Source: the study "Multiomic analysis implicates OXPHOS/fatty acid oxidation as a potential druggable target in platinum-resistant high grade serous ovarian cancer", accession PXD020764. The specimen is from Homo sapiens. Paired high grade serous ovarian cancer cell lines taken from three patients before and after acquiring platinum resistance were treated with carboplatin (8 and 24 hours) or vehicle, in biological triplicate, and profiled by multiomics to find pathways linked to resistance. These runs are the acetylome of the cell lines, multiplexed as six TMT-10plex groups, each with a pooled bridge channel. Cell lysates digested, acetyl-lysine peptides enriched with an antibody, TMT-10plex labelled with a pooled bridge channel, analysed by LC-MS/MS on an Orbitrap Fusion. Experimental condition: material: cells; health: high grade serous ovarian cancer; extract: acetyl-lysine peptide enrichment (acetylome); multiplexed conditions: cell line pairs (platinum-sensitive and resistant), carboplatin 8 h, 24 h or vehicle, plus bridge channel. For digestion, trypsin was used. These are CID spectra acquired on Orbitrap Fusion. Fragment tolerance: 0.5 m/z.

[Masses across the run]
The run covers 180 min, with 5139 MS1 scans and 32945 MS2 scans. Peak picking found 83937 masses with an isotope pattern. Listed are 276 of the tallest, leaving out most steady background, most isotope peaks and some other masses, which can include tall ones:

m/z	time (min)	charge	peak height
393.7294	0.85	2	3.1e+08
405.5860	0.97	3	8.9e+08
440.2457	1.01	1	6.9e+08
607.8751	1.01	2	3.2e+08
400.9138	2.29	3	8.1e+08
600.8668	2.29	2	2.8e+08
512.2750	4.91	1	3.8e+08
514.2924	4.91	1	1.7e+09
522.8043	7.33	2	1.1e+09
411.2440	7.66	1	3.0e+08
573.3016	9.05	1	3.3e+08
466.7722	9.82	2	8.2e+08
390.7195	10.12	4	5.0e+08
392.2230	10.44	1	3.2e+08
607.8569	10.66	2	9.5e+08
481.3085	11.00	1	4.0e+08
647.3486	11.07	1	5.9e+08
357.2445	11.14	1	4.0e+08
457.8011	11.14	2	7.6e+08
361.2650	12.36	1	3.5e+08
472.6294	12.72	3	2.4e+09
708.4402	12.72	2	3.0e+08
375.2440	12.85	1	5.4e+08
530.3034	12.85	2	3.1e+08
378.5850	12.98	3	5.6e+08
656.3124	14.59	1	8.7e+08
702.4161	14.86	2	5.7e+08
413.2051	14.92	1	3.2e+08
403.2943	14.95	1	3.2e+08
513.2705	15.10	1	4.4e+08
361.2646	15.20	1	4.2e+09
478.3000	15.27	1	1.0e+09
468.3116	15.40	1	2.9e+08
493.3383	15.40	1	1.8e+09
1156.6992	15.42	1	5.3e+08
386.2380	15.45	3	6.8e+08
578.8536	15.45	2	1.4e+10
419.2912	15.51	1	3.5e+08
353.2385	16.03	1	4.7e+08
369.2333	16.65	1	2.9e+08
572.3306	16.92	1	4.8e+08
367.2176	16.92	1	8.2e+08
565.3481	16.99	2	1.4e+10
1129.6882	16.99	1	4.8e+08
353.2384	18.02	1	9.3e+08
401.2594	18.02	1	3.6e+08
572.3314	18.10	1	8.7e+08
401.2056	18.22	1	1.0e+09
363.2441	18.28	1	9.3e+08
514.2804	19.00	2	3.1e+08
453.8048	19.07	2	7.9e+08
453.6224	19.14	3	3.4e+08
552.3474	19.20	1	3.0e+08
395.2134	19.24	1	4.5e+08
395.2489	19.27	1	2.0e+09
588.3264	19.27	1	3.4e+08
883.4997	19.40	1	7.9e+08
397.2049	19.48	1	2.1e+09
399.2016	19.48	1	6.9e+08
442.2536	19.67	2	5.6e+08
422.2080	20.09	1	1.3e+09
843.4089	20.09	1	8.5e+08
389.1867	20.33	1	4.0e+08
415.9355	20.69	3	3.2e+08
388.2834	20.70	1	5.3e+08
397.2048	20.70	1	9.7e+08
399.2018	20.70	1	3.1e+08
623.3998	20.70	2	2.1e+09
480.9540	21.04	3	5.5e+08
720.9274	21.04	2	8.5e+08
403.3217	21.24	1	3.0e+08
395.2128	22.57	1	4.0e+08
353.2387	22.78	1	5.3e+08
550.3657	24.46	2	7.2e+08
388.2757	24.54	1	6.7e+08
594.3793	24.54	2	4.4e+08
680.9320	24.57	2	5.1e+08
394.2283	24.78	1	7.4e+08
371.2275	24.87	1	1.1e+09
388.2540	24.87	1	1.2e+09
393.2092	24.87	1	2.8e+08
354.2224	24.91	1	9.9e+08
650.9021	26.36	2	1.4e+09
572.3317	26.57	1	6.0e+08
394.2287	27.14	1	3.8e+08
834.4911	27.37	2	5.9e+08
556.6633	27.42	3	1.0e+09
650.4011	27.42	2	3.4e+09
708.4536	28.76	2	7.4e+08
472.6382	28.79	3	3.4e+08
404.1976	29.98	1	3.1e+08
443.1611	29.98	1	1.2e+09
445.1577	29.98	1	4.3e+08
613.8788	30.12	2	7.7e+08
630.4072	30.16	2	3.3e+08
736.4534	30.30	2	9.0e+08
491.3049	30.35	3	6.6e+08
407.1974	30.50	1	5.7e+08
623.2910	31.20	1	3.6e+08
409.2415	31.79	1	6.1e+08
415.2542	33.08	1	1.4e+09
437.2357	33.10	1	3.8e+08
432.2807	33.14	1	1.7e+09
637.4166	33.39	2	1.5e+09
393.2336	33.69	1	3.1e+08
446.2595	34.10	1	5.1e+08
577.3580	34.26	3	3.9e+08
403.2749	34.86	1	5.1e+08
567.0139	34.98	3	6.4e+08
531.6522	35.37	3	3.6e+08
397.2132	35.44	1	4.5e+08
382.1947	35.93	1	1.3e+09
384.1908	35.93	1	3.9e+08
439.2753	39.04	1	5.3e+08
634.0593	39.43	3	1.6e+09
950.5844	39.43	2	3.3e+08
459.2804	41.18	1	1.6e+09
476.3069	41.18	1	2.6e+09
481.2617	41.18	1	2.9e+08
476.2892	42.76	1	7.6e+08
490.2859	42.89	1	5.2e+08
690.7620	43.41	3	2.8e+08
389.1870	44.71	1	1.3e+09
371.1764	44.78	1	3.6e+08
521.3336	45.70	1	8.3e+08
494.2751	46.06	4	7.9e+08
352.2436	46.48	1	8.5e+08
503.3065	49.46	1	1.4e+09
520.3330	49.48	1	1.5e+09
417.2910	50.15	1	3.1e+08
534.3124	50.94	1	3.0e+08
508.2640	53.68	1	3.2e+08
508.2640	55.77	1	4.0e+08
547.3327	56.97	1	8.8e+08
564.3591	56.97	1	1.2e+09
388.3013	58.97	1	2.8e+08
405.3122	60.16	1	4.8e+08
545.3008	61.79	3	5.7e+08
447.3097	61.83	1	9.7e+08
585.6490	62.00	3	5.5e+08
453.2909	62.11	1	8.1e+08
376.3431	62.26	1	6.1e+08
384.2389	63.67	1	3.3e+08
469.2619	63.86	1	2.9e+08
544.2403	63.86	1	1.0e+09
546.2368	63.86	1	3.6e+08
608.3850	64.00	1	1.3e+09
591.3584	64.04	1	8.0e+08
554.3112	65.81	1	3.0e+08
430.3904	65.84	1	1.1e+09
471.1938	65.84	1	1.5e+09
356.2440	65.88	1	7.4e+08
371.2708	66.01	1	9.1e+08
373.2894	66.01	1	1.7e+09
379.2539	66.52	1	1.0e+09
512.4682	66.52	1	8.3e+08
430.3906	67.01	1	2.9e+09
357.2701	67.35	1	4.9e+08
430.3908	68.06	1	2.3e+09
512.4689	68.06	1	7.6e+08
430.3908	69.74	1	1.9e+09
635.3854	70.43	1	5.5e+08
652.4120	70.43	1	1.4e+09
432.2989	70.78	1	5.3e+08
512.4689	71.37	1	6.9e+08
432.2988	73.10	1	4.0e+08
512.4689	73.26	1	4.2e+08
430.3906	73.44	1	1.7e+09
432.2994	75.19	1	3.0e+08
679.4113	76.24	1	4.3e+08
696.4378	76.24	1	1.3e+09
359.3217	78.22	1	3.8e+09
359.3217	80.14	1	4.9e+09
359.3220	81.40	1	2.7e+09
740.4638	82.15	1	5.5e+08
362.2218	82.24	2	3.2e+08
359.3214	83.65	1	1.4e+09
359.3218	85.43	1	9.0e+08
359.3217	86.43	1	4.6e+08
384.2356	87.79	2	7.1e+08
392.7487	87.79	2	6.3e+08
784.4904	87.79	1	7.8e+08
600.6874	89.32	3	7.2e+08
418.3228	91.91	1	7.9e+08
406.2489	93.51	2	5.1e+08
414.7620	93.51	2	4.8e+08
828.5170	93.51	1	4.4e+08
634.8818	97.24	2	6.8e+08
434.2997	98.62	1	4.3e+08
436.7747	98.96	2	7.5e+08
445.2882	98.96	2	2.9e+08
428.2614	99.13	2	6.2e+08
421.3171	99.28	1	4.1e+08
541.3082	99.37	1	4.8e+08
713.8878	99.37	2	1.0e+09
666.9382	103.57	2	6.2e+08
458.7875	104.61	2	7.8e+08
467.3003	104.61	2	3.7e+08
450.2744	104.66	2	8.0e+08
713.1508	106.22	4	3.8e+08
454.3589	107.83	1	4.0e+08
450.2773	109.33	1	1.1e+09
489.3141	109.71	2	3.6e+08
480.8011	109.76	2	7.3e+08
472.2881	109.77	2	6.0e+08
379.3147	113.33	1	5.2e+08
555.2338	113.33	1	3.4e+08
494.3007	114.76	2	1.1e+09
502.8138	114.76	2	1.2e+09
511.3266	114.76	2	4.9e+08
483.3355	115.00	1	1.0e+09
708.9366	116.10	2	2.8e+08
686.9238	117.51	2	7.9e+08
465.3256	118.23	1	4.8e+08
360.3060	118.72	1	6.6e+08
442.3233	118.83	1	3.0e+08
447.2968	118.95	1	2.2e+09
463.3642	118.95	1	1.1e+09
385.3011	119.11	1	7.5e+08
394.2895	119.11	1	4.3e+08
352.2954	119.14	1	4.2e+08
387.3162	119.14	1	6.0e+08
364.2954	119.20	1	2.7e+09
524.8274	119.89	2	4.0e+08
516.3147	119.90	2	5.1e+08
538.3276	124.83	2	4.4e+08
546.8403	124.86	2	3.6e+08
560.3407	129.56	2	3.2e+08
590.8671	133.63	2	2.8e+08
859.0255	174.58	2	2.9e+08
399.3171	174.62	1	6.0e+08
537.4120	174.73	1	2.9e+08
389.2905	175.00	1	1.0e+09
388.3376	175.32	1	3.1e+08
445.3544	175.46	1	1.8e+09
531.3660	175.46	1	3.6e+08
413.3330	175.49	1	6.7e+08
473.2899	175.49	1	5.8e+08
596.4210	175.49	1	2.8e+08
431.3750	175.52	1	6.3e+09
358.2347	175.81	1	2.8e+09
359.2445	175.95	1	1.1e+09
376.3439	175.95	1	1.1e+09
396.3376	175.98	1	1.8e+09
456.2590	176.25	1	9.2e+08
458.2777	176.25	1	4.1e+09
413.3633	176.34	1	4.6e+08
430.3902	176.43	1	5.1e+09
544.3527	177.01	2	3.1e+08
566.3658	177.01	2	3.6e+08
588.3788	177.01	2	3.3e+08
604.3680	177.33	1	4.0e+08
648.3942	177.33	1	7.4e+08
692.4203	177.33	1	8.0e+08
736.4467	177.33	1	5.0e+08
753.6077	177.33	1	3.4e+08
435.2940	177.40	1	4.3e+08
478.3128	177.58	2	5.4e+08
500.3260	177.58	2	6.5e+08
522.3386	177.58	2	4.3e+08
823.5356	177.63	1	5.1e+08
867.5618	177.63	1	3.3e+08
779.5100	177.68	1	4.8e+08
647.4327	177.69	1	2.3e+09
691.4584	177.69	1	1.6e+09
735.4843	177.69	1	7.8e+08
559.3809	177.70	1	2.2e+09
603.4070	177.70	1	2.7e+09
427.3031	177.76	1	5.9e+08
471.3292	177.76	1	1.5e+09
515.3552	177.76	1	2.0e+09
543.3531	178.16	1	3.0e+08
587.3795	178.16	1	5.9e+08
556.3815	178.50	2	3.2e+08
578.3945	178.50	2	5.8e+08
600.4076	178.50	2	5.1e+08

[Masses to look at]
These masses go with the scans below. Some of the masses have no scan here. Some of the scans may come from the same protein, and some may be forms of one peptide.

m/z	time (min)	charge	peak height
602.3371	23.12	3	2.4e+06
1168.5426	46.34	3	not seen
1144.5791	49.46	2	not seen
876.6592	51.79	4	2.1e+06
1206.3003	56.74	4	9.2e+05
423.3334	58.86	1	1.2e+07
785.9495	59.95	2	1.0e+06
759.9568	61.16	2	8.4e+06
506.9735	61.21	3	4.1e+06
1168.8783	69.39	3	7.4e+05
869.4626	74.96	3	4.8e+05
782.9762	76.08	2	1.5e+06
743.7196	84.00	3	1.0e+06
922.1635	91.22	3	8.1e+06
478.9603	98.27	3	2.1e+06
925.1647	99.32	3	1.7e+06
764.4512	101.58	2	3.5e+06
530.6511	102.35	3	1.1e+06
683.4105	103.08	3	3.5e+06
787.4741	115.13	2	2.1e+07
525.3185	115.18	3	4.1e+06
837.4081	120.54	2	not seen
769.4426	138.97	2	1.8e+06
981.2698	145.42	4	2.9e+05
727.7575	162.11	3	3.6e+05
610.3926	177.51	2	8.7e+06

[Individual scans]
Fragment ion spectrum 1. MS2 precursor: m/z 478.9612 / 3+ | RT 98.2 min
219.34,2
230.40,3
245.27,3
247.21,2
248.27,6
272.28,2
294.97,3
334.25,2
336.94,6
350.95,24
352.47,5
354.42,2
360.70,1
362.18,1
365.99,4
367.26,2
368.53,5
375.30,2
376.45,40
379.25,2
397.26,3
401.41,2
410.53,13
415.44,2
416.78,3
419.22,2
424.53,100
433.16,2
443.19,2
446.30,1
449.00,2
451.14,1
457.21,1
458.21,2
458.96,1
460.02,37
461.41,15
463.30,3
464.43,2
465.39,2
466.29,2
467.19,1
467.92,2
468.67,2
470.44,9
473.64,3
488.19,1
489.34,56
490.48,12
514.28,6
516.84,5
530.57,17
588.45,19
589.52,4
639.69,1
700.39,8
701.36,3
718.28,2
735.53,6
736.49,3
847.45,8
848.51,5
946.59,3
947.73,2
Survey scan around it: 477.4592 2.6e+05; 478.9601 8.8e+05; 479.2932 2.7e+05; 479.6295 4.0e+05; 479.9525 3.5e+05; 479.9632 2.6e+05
Peak identities:
y2++	245.27
b3++	350.95
y1	376.45
b4++	424.53
y5++	461.41
y2	489.34
y2 isotope	490.48
b2	514.28
b6++	530.57
y3	588.45
y3 isotope	589.52
b3	700.39
b3 isotope	701.36
y4	735.53
y4 isotope	736.49
b4	847.45
b4 isotope	848.51
b5	946.59
b5 isotope	947.73
Assignment: [TMT6plex]-HFWFVIK[TMT6plex], 0.99

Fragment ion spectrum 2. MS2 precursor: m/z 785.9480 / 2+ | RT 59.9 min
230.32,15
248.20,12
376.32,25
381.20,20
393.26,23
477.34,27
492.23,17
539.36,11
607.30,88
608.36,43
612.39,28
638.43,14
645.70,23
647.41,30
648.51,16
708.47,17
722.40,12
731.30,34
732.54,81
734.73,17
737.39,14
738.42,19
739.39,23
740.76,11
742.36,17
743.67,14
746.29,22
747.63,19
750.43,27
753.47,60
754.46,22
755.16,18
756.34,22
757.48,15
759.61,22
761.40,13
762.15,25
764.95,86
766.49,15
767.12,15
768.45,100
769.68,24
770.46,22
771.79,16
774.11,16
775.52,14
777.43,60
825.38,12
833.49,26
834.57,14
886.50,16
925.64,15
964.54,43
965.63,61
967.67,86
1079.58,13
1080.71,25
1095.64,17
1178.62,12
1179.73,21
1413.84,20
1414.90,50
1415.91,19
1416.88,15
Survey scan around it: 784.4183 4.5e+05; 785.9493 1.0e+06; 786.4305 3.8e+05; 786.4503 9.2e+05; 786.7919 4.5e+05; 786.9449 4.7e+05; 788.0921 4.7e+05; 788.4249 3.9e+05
Peak identities:
y1	376.32
b1	393.26
y2	477.34
b2	492.23
b3	607.30
b3 isotope	608.36
y3	647.41
y3 isotope	648.51
b4	738.42
b5	825.38
y5	833.49
y5 isotope	834.57
y6	964.54
y7	1079.58
y8	1178.62
Assignment: [TMT6plex]-YVDMSVK[Acetyl]TK[TMT6plex], 0.99

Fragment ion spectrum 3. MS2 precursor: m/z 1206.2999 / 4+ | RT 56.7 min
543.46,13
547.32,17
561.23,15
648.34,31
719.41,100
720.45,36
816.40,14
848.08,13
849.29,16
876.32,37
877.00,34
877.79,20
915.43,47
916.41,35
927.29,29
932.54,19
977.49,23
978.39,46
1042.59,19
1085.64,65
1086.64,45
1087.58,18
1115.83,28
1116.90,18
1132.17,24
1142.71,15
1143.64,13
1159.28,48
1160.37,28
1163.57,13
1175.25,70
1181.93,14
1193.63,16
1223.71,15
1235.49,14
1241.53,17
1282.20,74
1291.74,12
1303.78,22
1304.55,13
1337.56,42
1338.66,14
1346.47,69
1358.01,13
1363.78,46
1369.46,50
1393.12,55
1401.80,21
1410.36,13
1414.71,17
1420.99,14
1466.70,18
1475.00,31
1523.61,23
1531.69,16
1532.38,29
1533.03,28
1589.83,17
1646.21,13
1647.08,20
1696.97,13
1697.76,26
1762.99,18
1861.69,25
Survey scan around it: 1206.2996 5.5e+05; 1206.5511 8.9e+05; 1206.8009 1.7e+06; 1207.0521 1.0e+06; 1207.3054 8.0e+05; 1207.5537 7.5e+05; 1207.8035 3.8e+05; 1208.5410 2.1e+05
Peak identities:
b8++	543.46
y3	547.32
b3	561.23
y4 or b4	648.34
b5	719.41
b5 isotope	720.45
b6	816.40
y11++	848.08
y6	849.29
y12++	876.32
b7	915.43
b7 isotope	916.41
y7	978.39
b8	1085.64
b8 isotope	1086.64
y16++	1115.83
b9	1142.71
b9 isotope	1143.64
y17++	1159.28
y27+++	1175.25
y18++	1223.71
b31+++	1282.20
y10	1337.56
y10 isotope	1338.66
b12-NH3	1414.71
y23++	1531.69
y25++	1646.21
Assignment: [TMT6plex]-DSESAPVK[Acetyl]GGTMTDLDEQEDESM[Oxidation]ETTGK[TMT6plex]DEDENSTGNK[TMT6plex], 0.80 / [TMT6plex]-DSESAPVK[Acetyl]GGTM[Oxidation]TDLDEQEDESMETTGK[TMT6plex]DEDENSTGNK[TMT6plex], 0.20

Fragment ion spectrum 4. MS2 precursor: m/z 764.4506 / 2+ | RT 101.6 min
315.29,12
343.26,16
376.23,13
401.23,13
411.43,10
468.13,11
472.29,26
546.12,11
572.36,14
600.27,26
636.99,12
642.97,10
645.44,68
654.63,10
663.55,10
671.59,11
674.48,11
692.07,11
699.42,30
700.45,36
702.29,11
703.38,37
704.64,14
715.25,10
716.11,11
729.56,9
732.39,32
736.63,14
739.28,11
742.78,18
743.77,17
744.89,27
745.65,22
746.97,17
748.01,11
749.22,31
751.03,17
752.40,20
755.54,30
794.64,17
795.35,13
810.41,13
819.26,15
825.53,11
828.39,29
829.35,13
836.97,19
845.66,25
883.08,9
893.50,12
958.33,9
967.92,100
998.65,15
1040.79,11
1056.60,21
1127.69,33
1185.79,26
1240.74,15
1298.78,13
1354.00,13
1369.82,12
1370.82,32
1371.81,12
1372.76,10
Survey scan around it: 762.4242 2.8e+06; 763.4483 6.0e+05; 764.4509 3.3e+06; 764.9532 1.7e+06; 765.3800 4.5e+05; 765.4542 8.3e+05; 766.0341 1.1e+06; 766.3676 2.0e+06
Peak identities:
a1	315.29
b1	343.26
y3	401.23
b2	472.29
a3	572.36
b3	600.27
b4	699.42
y5	700.45
prec-H2O++	755.54
b5-H2O	810.41
b5	828.39
b5 isotope	829.35
b6	998.65
y8	1056.60
b7	1127.69
y9	1185.79
b8	1240.74
Assignment: [TMT6plex]-LEQVEK[Acetyl]ELLR, 0.99

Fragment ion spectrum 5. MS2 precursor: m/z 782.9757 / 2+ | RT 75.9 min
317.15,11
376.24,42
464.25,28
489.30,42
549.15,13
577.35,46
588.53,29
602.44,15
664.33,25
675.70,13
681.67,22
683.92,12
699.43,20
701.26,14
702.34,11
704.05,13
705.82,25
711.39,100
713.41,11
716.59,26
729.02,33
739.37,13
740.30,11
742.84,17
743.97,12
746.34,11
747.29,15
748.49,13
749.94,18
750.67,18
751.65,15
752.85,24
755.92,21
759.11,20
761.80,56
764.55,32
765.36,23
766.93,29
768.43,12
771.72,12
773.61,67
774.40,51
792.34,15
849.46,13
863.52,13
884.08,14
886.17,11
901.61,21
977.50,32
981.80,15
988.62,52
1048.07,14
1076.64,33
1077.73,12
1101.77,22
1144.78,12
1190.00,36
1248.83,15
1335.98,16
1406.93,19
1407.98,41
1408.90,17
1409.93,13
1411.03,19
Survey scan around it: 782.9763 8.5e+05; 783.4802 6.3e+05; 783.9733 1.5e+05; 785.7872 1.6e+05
Peak identities:
b1	317.15
y1	376.24
b2	464.25
y2	489.30
b3	577.35
y3	588.53
b4	664.33
y4-NH3	699.43
y4	716.59
y5	773.61
b5	792.34
b6	849.46
y6	901.61
b7	977.50
y7	988.62
b8	1076.64
b8 isotope	1077.73
y8	1101.77
y9	1248.83
Assignment: [TMT6plex]-SFLSQGQVLK[TMT6plex], 0.99

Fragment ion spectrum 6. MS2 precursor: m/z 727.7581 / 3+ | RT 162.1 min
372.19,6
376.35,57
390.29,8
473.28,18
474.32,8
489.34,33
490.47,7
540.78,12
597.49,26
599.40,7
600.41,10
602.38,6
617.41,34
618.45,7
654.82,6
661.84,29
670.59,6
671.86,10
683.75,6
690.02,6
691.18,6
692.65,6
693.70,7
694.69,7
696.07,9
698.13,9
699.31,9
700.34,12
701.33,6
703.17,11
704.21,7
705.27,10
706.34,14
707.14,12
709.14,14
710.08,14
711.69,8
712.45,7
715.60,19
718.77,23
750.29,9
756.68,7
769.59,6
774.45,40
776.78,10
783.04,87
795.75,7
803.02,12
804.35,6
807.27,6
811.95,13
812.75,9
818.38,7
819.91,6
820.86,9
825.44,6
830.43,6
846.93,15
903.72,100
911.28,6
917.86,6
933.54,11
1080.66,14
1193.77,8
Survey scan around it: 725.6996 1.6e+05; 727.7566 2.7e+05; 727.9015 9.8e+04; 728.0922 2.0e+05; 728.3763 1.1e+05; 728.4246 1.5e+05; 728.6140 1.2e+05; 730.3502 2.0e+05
Peak identities:
y1	376.35
y2	489.34
y2 isotope	490.47
b7++	540.78
b8++	597.49
y3-H2O	599.40
y3-NH3	600.41
y3	617.41
y3 isotope	618.45
b9++	661.84
b4	706.34
b11++	783.04
b12++	846.93
b13++	903.72
b6	933.54
b7	1080.66
b8	1193.77
Assignment: [TMT6plex]-FVETNLFLEEIQIK[TMT6plex], 0.99

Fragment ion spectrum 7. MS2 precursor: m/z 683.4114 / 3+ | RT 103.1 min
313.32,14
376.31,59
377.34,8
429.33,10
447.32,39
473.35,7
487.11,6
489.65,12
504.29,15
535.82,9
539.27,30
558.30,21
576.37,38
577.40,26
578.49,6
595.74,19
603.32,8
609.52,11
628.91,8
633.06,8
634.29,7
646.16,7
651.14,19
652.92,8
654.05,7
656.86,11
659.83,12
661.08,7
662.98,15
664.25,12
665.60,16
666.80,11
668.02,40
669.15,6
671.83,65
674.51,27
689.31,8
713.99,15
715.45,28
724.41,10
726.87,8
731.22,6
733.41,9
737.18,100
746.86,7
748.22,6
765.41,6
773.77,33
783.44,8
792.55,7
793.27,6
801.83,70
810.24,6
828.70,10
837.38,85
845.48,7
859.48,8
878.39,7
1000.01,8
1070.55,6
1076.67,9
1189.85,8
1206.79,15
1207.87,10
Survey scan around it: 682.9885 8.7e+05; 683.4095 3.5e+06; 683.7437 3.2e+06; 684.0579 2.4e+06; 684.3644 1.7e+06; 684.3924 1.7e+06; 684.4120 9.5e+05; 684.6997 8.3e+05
Peak identities:
y1	376.31
y1 isotope	377.34
y2-H2O	429.33
y2	447.32
b8++	539.27
y3	576.37
y9++	628.91
y4	689.31
b11++	737.18
b12++	801.83
b13++	837.38
y5	859.48
b8	1076.67
Assignment: [TMT6plex]-SFLSQGQVLK[Acetyl]LEAK[TMT6plex], 0.99

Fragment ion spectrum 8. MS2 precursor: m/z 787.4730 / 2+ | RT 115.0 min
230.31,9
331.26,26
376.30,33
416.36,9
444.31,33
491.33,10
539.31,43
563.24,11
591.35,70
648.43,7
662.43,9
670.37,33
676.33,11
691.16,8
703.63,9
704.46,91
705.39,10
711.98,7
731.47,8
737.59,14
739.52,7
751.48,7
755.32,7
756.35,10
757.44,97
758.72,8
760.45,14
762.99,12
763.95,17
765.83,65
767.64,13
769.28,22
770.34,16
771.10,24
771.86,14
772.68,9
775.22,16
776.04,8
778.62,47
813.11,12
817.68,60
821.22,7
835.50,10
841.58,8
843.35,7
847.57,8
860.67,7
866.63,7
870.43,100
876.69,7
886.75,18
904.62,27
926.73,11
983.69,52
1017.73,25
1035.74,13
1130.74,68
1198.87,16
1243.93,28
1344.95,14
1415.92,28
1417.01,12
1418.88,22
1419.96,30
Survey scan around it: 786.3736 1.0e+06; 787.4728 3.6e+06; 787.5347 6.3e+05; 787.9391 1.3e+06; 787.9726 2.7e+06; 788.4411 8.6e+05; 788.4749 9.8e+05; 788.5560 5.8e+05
Peak identities:
b1	331.26
y1	376.30
a2	416.36
b2	444.31
y2	539.31
b3	591.35
y3	670.37
b4	704.46
b4 isotope	705.39
y4-H2O	739.52
y4	757.44
prec-H2O++	778.62
b5	817.68
y5	870.43
a6	876.69
b6	904.62
y6	983.69
b7	1035.74
y7	1130.74
Assignment: [TMT6plex]-TIFIISMYK[TMT6plex], 0.99

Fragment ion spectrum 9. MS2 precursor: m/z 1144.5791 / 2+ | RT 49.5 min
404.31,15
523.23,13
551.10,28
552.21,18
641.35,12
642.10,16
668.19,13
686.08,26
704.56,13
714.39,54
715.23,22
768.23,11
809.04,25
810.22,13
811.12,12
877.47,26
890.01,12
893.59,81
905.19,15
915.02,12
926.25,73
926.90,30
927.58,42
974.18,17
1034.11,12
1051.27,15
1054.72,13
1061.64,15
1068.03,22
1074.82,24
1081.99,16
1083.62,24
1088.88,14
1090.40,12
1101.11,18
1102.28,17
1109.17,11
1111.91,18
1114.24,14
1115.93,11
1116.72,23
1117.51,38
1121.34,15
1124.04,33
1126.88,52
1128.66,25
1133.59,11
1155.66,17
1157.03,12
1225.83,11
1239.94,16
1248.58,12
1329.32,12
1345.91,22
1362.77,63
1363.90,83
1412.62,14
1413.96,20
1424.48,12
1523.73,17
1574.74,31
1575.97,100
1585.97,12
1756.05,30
Peak identities:
b2	404.31
a3	523.23
b3	551.10
y4	704.56
b4	714.39
b4 isotope	715.23
b6	926.25
y8	1133.59
b9	1155.66
y9	1248.58
y11	1362.77
b11	1412.62
y13	1574.74
Assignment: [TMT6plex]-SSFYPDGGDQETAK[Acetyl]TGK[TMT6plex], 0.99

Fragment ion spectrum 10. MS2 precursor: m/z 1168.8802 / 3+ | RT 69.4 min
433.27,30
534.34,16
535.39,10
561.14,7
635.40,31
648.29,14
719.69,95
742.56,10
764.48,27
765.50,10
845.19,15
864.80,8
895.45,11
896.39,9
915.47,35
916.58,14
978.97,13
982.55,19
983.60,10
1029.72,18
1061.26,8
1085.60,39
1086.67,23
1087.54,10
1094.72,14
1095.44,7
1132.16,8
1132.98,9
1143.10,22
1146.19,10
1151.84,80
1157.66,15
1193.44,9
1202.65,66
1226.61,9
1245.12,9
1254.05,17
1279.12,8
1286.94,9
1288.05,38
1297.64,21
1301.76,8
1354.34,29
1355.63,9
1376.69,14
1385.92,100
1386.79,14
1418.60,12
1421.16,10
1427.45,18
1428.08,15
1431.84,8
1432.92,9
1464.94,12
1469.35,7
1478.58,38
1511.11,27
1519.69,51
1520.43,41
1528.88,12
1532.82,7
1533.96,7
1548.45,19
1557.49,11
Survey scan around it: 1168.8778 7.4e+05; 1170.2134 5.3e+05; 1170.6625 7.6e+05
Peak identities:
y2	433.27
y3	534.34
b3	561.14
y4	635.40
b4	648.29
y11++	742.56
y5	764.48
y5 isotope	765.50
y6	895.45
b7	915.47
b7 isotope	916.58
y7	982.55
y7 isotope	983.60
b8	1085.60
b8 isotope	1086.67
y9	1226.61
y10	1355.63
Assignment: [TMT6plex]-DSESAPVK[Acetyl]GGTM[Oxidation]TDLDEQEDESMETTGK[TMT6plex] via the M+1 peak, 0.80

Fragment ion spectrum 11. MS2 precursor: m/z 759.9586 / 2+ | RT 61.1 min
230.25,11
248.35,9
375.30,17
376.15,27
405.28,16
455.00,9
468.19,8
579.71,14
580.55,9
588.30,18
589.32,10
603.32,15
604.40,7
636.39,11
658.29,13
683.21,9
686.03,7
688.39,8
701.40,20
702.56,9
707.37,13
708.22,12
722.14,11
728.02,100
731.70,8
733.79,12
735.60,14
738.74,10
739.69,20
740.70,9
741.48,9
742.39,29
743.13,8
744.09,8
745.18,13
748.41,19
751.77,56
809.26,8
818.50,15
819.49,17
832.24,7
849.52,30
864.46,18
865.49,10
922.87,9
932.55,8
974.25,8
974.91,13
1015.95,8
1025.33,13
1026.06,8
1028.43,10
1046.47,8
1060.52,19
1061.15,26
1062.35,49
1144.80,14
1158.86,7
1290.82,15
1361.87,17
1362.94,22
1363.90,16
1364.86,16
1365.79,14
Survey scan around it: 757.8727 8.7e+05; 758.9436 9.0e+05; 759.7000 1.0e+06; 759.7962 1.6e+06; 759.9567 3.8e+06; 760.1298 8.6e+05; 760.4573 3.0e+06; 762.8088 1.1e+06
Peak identities:
y1	376.15
b3	588.30
y3	603.32
y3 isotope	604.40
b4	701.40
b4 isotope	702.56
prec-NH3++	751.77
y5	818.50
y8	1158.86
Assignment: [TMT6plex]-MNLIQSLNK[TMT6plex], 0.90

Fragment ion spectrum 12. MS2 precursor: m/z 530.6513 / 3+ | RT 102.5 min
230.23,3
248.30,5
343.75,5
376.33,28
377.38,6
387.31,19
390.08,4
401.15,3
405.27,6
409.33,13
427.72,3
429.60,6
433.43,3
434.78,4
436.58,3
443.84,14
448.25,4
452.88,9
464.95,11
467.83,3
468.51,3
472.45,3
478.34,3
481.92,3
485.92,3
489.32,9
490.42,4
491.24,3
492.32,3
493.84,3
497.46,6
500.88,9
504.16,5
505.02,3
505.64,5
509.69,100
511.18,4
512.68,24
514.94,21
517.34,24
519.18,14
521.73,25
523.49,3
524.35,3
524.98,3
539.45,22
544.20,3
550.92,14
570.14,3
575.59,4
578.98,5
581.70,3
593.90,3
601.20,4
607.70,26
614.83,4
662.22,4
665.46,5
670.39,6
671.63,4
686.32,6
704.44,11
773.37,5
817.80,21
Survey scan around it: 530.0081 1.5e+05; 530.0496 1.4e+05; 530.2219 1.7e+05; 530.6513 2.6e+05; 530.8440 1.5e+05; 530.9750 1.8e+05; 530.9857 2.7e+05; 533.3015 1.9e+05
Against scan 8, the neutral mass is about 16.00 Da heavier. Shared peaks include scan 8's b4, b5, y1 and y2. Shifted by that mass: that scan's y4 to 773.37.
Peak identities:
y1	376.33
y1 isotope	377.38
y4++	387.31
b5++	409.33
y5++ or b6-H2O++	443.84
b6++	452.88
b7-H2O++	517.34
y2	539.45
b8++	607.70
b4	704.44
y4	773.37
b5	817.80
Assignment: [TMT6plex]-TIFIISM[Oxidation]YK[TMT6plex], 0.99

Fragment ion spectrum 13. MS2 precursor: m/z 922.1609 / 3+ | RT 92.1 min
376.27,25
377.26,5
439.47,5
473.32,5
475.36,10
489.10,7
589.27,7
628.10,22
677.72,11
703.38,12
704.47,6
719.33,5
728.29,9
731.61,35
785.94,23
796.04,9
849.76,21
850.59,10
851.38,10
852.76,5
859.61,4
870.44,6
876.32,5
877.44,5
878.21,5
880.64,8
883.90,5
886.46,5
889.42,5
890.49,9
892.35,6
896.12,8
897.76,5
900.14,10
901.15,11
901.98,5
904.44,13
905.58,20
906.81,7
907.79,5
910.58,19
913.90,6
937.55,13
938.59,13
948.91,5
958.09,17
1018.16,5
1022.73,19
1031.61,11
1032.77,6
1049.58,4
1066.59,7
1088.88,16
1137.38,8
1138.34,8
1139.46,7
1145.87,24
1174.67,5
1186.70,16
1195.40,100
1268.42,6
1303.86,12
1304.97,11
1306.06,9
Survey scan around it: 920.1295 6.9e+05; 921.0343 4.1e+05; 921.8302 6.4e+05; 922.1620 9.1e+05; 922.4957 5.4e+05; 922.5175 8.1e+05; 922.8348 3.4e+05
Peak identities:
y1	376.27
y1 isotope	377.26
b7++	439.47
y2	475.36
y3	589.27
b10++	628.10
b11++	677.72
y4	703.38
y4 isotope	704.47
b12++	728.29
b14++	849.76
b7-H2O	859.61
b15++	913.90
y6	937.55
y7-NH3	1049.58
y7	1066.59
Assignment: [TMT6plex]-GAHGIIVVYDVTDQESFNNVK[TMT6plex] via the M+1 peak, 0.20 / [TMT6plex]-GAHGIIVVYDVTDQ[Deamidated]ESFNNVK[TMT6plex], 0.10

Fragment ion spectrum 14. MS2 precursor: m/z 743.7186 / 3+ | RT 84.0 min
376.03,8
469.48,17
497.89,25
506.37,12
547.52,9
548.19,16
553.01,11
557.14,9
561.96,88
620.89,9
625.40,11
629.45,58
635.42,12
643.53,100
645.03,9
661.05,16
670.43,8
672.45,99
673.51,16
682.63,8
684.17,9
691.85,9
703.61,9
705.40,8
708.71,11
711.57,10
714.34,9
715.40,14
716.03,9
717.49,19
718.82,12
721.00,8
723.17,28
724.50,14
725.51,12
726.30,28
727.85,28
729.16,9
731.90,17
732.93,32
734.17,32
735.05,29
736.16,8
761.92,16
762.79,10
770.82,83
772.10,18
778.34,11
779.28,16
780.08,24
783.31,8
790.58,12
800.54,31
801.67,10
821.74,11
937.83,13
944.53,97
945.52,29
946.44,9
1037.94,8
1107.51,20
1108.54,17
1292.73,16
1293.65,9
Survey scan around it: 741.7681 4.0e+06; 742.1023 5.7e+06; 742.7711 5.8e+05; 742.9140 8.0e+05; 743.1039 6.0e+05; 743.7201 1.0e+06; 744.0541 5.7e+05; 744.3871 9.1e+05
Peak identities:
b6++	469.48
b7++	497.89
y4	548.19
b8++	561.96
b9++	643.53
b4	672.45
b4 isotope	673.51
b10++	691.85
y11++	715.40
y12++	779.28
b5	800.54
b5 isotope	801.67
y7	944.53
y7 isotope	945.52
y8	1107.51
y8 isotope	1108.54
y10	1292.73
y10 isotope	1293.65
Assignment: [TMT6plex]-TLLDQHGQYPIWMNQR, 0.99

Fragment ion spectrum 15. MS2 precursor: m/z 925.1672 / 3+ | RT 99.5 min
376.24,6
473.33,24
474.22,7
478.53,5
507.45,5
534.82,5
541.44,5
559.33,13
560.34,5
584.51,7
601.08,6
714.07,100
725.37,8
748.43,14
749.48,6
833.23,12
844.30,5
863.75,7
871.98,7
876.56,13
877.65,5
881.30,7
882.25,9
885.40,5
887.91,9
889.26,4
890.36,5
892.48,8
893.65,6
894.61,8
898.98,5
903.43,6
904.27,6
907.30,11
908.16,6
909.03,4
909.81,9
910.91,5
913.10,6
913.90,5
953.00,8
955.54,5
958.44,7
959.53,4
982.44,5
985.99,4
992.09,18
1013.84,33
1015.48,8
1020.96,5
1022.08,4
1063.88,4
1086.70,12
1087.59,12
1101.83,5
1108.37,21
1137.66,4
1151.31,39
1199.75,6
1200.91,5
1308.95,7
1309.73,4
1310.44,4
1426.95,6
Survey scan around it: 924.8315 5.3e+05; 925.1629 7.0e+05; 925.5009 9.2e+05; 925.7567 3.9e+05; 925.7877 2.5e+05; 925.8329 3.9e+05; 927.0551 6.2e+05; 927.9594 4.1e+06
Peak identities: no assignments
Assignment: not identified

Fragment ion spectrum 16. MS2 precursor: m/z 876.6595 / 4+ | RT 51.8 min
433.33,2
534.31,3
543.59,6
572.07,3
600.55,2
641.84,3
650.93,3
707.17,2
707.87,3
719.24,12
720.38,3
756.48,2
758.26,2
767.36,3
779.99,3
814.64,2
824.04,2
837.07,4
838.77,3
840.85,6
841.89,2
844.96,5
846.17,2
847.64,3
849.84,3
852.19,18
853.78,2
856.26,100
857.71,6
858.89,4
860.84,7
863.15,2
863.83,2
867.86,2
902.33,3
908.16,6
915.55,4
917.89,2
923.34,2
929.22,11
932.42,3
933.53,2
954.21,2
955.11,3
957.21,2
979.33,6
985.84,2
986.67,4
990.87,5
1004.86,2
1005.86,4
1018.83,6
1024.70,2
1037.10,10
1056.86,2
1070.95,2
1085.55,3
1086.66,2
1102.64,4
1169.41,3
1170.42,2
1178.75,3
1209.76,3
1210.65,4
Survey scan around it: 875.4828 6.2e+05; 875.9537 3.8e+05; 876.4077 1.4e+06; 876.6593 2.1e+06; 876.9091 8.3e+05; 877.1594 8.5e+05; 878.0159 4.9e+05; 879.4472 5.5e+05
Peak identities:
y3	534.31
b5	719.24
b5 isotope	720.38
b7	915.55
y14++ or y23+++	929.22
y15++	986.67
y16++	1037.10
b8	1085.55
b8 isotope	1086.66
y17++	1102.64
Assignment: [TMT6plex]-DSESAPVK[Acetyl]GGTMTDLDEQEDESM[Oxidation]ETTGK[TMT6plex], 0.80 / [TMT6plex]-DSESAPVK[Acetyl]GGTM[Oxidation]TDLDEQEDESMETTGK[TMT6plex], 0.05

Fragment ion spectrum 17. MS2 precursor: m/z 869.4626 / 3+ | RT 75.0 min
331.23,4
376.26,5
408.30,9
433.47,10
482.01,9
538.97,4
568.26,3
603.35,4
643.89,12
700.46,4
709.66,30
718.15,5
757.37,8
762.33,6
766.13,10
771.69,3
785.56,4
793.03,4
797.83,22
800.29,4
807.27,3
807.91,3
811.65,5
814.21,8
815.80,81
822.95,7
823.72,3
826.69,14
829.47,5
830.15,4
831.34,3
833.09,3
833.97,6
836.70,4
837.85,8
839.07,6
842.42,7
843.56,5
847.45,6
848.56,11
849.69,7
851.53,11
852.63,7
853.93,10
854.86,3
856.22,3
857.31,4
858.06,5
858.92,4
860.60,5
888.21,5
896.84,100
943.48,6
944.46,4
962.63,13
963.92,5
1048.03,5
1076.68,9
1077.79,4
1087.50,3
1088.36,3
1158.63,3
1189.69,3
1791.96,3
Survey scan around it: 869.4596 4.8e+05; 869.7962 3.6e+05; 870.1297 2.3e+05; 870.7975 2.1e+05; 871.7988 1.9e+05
Peak identities:
b1	331.23
y1	376.26
y5++	408.30
y2	433.47
y6++	482.01
y7++	538.97
y3	603.35
b10++	643.89
b11++	709.66
b12++	766.13
b5	785.56
b13-H2O++	814.21
y5	815.80
b13++	822.95
b14++	896.84
b7	943.48
b7 isotope	944.46
y6	962.63
y7	1076.68
y7 isotope	1077.79
b9	1158.63
y8	1189.69
b14	1791.96
Assignment: [TMT6plex]-TPQQTSASQQMLNFPDK[Acetyl]GK[TMT6plex], 0.99

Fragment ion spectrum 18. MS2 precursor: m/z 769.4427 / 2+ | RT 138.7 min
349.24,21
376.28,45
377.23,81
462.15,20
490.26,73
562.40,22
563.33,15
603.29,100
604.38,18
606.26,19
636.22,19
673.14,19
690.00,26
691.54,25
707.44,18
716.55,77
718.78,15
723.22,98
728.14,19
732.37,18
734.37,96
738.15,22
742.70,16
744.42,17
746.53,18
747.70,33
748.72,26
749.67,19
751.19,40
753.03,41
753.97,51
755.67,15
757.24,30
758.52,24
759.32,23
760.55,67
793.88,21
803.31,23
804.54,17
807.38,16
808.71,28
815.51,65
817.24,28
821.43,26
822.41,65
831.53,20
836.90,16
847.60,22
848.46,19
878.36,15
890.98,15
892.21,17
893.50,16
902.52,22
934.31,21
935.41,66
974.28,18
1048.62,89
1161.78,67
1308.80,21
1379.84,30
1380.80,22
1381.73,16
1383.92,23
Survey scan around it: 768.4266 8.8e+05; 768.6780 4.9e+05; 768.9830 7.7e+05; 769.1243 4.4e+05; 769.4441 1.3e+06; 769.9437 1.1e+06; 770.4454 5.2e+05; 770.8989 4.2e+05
Peak identities:
a1	349.24
b1	377.23
a2	462.15
b2	490.26
b3	603.29
b3 isotope	604.38
y5	636.22
b4	716.55
y6	723.22
prec-H2O++	760.55
b5	815.51
y7	822.41
b6	902.52
y8	935.41
y9	1048.62
y10	1161.78
Assignment: [TMT6plex]-FILLVSGFC[Carbamidomethyl]PR, 0.99

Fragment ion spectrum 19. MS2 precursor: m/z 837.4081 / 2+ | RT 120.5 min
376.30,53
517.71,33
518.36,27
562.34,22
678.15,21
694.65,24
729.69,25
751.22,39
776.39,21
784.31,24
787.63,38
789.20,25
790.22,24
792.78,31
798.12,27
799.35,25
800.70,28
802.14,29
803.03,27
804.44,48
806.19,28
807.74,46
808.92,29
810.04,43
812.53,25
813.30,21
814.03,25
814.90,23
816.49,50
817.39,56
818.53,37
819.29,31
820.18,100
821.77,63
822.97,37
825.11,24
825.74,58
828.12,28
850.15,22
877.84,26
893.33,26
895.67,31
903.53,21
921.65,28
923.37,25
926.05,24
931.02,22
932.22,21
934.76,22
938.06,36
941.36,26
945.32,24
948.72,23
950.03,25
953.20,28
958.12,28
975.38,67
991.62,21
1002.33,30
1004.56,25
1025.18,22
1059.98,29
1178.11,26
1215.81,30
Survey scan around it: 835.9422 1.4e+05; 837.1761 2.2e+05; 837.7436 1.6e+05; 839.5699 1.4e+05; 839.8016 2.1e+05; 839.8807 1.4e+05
Peak identities: no assignments
Assignment: unassigned

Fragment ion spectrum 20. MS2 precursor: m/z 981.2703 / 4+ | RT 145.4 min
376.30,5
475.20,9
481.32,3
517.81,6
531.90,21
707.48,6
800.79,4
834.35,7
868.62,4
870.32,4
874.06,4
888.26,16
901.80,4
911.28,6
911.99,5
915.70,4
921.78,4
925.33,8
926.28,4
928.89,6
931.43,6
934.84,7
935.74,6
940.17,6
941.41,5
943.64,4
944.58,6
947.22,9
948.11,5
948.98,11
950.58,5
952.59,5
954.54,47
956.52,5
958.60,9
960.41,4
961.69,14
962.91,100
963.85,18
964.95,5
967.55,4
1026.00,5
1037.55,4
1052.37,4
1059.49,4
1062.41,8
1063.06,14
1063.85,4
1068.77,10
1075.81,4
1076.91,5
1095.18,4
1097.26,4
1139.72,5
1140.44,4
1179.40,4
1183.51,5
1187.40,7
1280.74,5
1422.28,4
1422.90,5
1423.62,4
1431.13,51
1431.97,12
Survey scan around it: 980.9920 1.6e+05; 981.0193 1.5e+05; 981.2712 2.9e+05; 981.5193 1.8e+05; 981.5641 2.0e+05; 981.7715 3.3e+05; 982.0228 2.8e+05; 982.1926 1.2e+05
Peak identities:
y1	376.30
b6++	475.20
b2	481.32
b7++	531.90
b4	707.48
y5	834.35
b6-H2O	931.43
y6	947.22
y6 isotope	948.11
y23+++	954.54
b7	1062.41
y23++	1431.13
Assignment: [TMT6plex]-NHLIQNIPGFWGQAFQNHPQLASFLNSQEK[TMT6plex], 0.90

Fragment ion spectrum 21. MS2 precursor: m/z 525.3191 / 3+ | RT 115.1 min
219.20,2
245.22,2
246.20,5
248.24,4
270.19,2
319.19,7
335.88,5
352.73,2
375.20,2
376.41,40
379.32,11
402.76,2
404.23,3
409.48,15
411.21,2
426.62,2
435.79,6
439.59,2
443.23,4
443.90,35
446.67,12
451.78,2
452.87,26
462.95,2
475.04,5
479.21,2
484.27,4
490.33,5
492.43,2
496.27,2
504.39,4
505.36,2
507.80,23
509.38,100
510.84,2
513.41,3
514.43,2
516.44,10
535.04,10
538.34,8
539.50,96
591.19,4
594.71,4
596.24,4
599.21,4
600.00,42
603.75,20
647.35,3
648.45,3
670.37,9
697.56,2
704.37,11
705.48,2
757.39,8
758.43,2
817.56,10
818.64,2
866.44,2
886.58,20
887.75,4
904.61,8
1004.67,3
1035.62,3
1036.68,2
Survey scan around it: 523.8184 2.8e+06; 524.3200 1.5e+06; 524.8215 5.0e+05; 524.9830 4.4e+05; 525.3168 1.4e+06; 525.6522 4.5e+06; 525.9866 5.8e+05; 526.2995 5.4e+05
The same neutral mass as scan 8, at another charge and at about the same time. The peaks in common include scan 8's b4, b5, b6, b7, y1, y2, y3 and y4.
Peak identities:
y3++	335.88
y1	376.41
y4++	379.32
b5++	409.48
y5++	435.79
b6-H2O++	443.90
b6++	452.87
b7-H2O++	509.38
y2	539.50
b8++	600.00
y3	670.37
b4	704.37
b4 isotope	705.48
y4	757.39
y4 isotope	758.43
b5	817.56
b5 isotope	818.64
b6-H2O	886.58
b6-H2O isotope	887.75
b6	904.61
b7	1035.62
b7 isotope	1036.68
Assignment: [TMT6plex]-TIFIISMYK[TMT6plex], 0.99

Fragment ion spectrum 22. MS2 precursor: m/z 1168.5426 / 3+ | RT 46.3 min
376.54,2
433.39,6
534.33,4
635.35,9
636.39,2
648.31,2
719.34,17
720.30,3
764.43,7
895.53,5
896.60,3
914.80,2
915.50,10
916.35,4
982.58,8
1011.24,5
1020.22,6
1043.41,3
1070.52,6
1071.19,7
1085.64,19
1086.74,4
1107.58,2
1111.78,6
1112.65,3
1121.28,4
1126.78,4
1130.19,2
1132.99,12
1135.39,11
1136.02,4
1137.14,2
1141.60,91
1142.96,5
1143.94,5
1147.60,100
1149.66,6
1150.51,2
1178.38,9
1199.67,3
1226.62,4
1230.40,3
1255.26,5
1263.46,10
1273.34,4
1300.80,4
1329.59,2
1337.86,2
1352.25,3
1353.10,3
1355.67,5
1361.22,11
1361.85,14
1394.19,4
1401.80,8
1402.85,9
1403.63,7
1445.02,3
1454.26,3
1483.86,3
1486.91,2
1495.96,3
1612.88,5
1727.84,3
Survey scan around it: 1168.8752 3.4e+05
Peak identities:
y2	433.39
y3	534.33
y4	635.35
y4 isotope	636.39
b4	648.31
b5	719.34
b5 isotope	720.30
y5	764.43
y6	895.53
y6 isotope	896.60
b7	915.50
b7 isotope	916.35
y7	982.58
b17++	1011.24
b8	1085.64
b8 isotope	1086.74
b10	1199.67
y9	1226.62
b11	1300.80
y10	1355.67
b23-H2O++	1361.85
y11	1483.86
y12	1612.88
y13	1727.84
Assignment: [TMT6plex]-DSESAPVK[Acetyl]GGTM[Oxidation]TDLDEQEDESMETTGK[TMT6plex], 0.90

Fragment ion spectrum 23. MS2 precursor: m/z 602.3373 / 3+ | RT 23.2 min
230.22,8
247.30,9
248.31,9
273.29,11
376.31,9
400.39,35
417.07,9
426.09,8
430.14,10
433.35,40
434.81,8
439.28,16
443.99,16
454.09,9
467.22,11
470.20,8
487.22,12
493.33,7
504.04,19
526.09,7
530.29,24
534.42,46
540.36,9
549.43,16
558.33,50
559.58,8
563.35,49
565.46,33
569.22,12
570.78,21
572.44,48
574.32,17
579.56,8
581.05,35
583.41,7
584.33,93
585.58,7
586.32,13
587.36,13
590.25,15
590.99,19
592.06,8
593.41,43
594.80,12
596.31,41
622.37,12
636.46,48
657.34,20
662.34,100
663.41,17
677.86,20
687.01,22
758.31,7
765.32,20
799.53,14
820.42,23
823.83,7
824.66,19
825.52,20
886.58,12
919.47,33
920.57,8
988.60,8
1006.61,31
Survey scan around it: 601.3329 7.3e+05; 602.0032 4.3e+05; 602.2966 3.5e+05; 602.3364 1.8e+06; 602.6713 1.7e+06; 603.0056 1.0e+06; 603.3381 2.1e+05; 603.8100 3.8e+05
Peak identities:
y1	376.31
y6++	400.39
y2	433.35
y7++	443.99
b3	487.22
y8++	493.33
b7++	504.04
y3	534.42
b8-H2O++	563.35
b8++	572.44
y4-H2O	587.36
prec-H2O+++	596.31
b10++	636.46
b4	657.34
y5	662.34
y5 isotope	663.41
b11-H2O++	677.86
b11++	687.01
y6	799.53
b5	820.42
y7	886.58
b6	919.47
b6 isotope	920.57
b7-H2O	988.60
b7	1006.61
Assignment: [TMT6plex]-EGAK[Acetyl]YVSHGATGK[TMT6plex], 0.99

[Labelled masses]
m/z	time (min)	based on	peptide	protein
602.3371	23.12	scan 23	[TMT6plex]-EGAK[Acetyl]YVSHGATGK[TMT6plex]	ASS1
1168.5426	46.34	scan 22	[TMT6plex]-DSESAPVK[Acetyl]GGTM[Oxidation]TDLDEQEDESMETTGK[TMT6plex]	SMARCC2
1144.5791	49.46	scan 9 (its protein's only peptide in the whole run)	[TMT6plex]-SSFYPDGGDQETAK[Acetyl]TGK[TMT6plex]	BCLAF1 (rests on one peptide)
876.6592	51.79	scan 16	[TMT6plex]-DSESAPVK[Acetyl]GGTMTDLDEQEDESM[Oxidation]ETTGK[TMT6plex] (site uncertain)	SMARCC2
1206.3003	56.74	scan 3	[TMT6plex]-DSESAPVK[Acetyl]GGTMTDLDEQEDESM[Oxidation]ETTGK[TMT6plex]DEDENSTGNK[TMT6plex] (site uncertain)	SMARCC2
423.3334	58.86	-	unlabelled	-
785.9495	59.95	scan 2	[TMT6plex]-YVDMSVK[Acetyl]TK[TMT6plex]	ATP5PO
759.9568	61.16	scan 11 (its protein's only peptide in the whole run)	[TMT6plex]-MNLIQSLNK[TMT6plex]	ZNF618 (rests on one peptide)
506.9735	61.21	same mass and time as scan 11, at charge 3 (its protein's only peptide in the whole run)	[TMT6plex]-MNLIQSLNK[TMT6plex]	ZNF618 (rests on one peptide)
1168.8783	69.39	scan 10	[TMT6plex]-DSESAPVK[Acetyl]GGTM[Oxidation]TDLDEQEDESMETTGK[TMT6plex] via the M+1 peak (uncertain)	SMARCC2, if the peptide is right
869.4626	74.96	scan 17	[TMT6plex]-TPQQTSASQQMLNFPDK[Acetyl]GK[TMT6plex]	SMARCC2
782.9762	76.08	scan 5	[TMT6plex]-SFLSQGQVLK[TMT6plex]	ATP5PO
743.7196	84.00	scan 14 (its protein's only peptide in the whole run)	[TMT6plex]-TLLDQHGQYPIWMNQR	LLPH (rests on one peptide)
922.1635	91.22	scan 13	[TMT6plex]-GAHGIIVVYDVTDQESFNNVK[TMT6plex] via the M+1 peak (only a guess)	RAB1A, if the peptide is right
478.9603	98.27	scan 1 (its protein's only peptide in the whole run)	[TMT6plex]-HFWFVIK[TMT6plex]	FGD6 (rests on one peptide)
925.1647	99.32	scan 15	unlabelled	-
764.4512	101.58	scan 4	[TMT6plex]-LEQVEK[Acetyl]ELLR	ATP5PO
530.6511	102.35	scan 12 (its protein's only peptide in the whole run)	[TMT6plex]-TIFIISM[Oxidation]YK[TMT6plex]	IL18 (rests on one peptide)
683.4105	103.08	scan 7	[TMT6plex]-SFLSQGQVLK[Acetyl]LEAK[TMT6plex]	ATP5PO
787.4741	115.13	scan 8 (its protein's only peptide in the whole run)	[TMT6plex]-TIFIISMYK[TMT6plex]	IL18 (rests on one peptide)
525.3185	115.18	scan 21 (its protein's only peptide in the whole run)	[TMT6plex]-TIFIISMYK[TMT6plex]	IL18 (rests on one peptide)
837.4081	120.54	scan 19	unlabelled	-
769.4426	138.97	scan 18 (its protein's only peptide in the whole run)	[TMT6plex]-FILLVSGFC[Carbamidomethyl]PR	OVCA2 (rests on one peptide)
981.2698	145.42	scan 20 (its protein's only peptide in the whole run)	[TMT6plex]-NHLIQNIPGFWGQAFQNHPQLASFLNSQEK[TMT6plex]	TSPYL5 (rests on one peptide)
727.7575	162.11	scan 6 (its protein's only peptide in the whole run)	[TMT6plex]-FVETNLFLEEIQIK[TMT6plex]	SCYL1 (rests on one peptide)
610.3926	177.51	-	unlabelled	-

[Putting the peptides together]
- Scans 2, 4, 5 and 7: 4 peptides of ATP synthase peripheral stalk subunit OSCP, mitochondrial (ATP5PO, P48047). These scans cover residues 55-64, 163-176 and 193-201 of its 213 residues.
- Scans 3, 16, 17 and 22: 3 peptides of SWI/SNF complex subunit SMARCC2 (SMARCC2, Q8TAQ2). These scans cover residues 366-403 and 548-566 of its 1214 residues. Scan 10 may belong here too.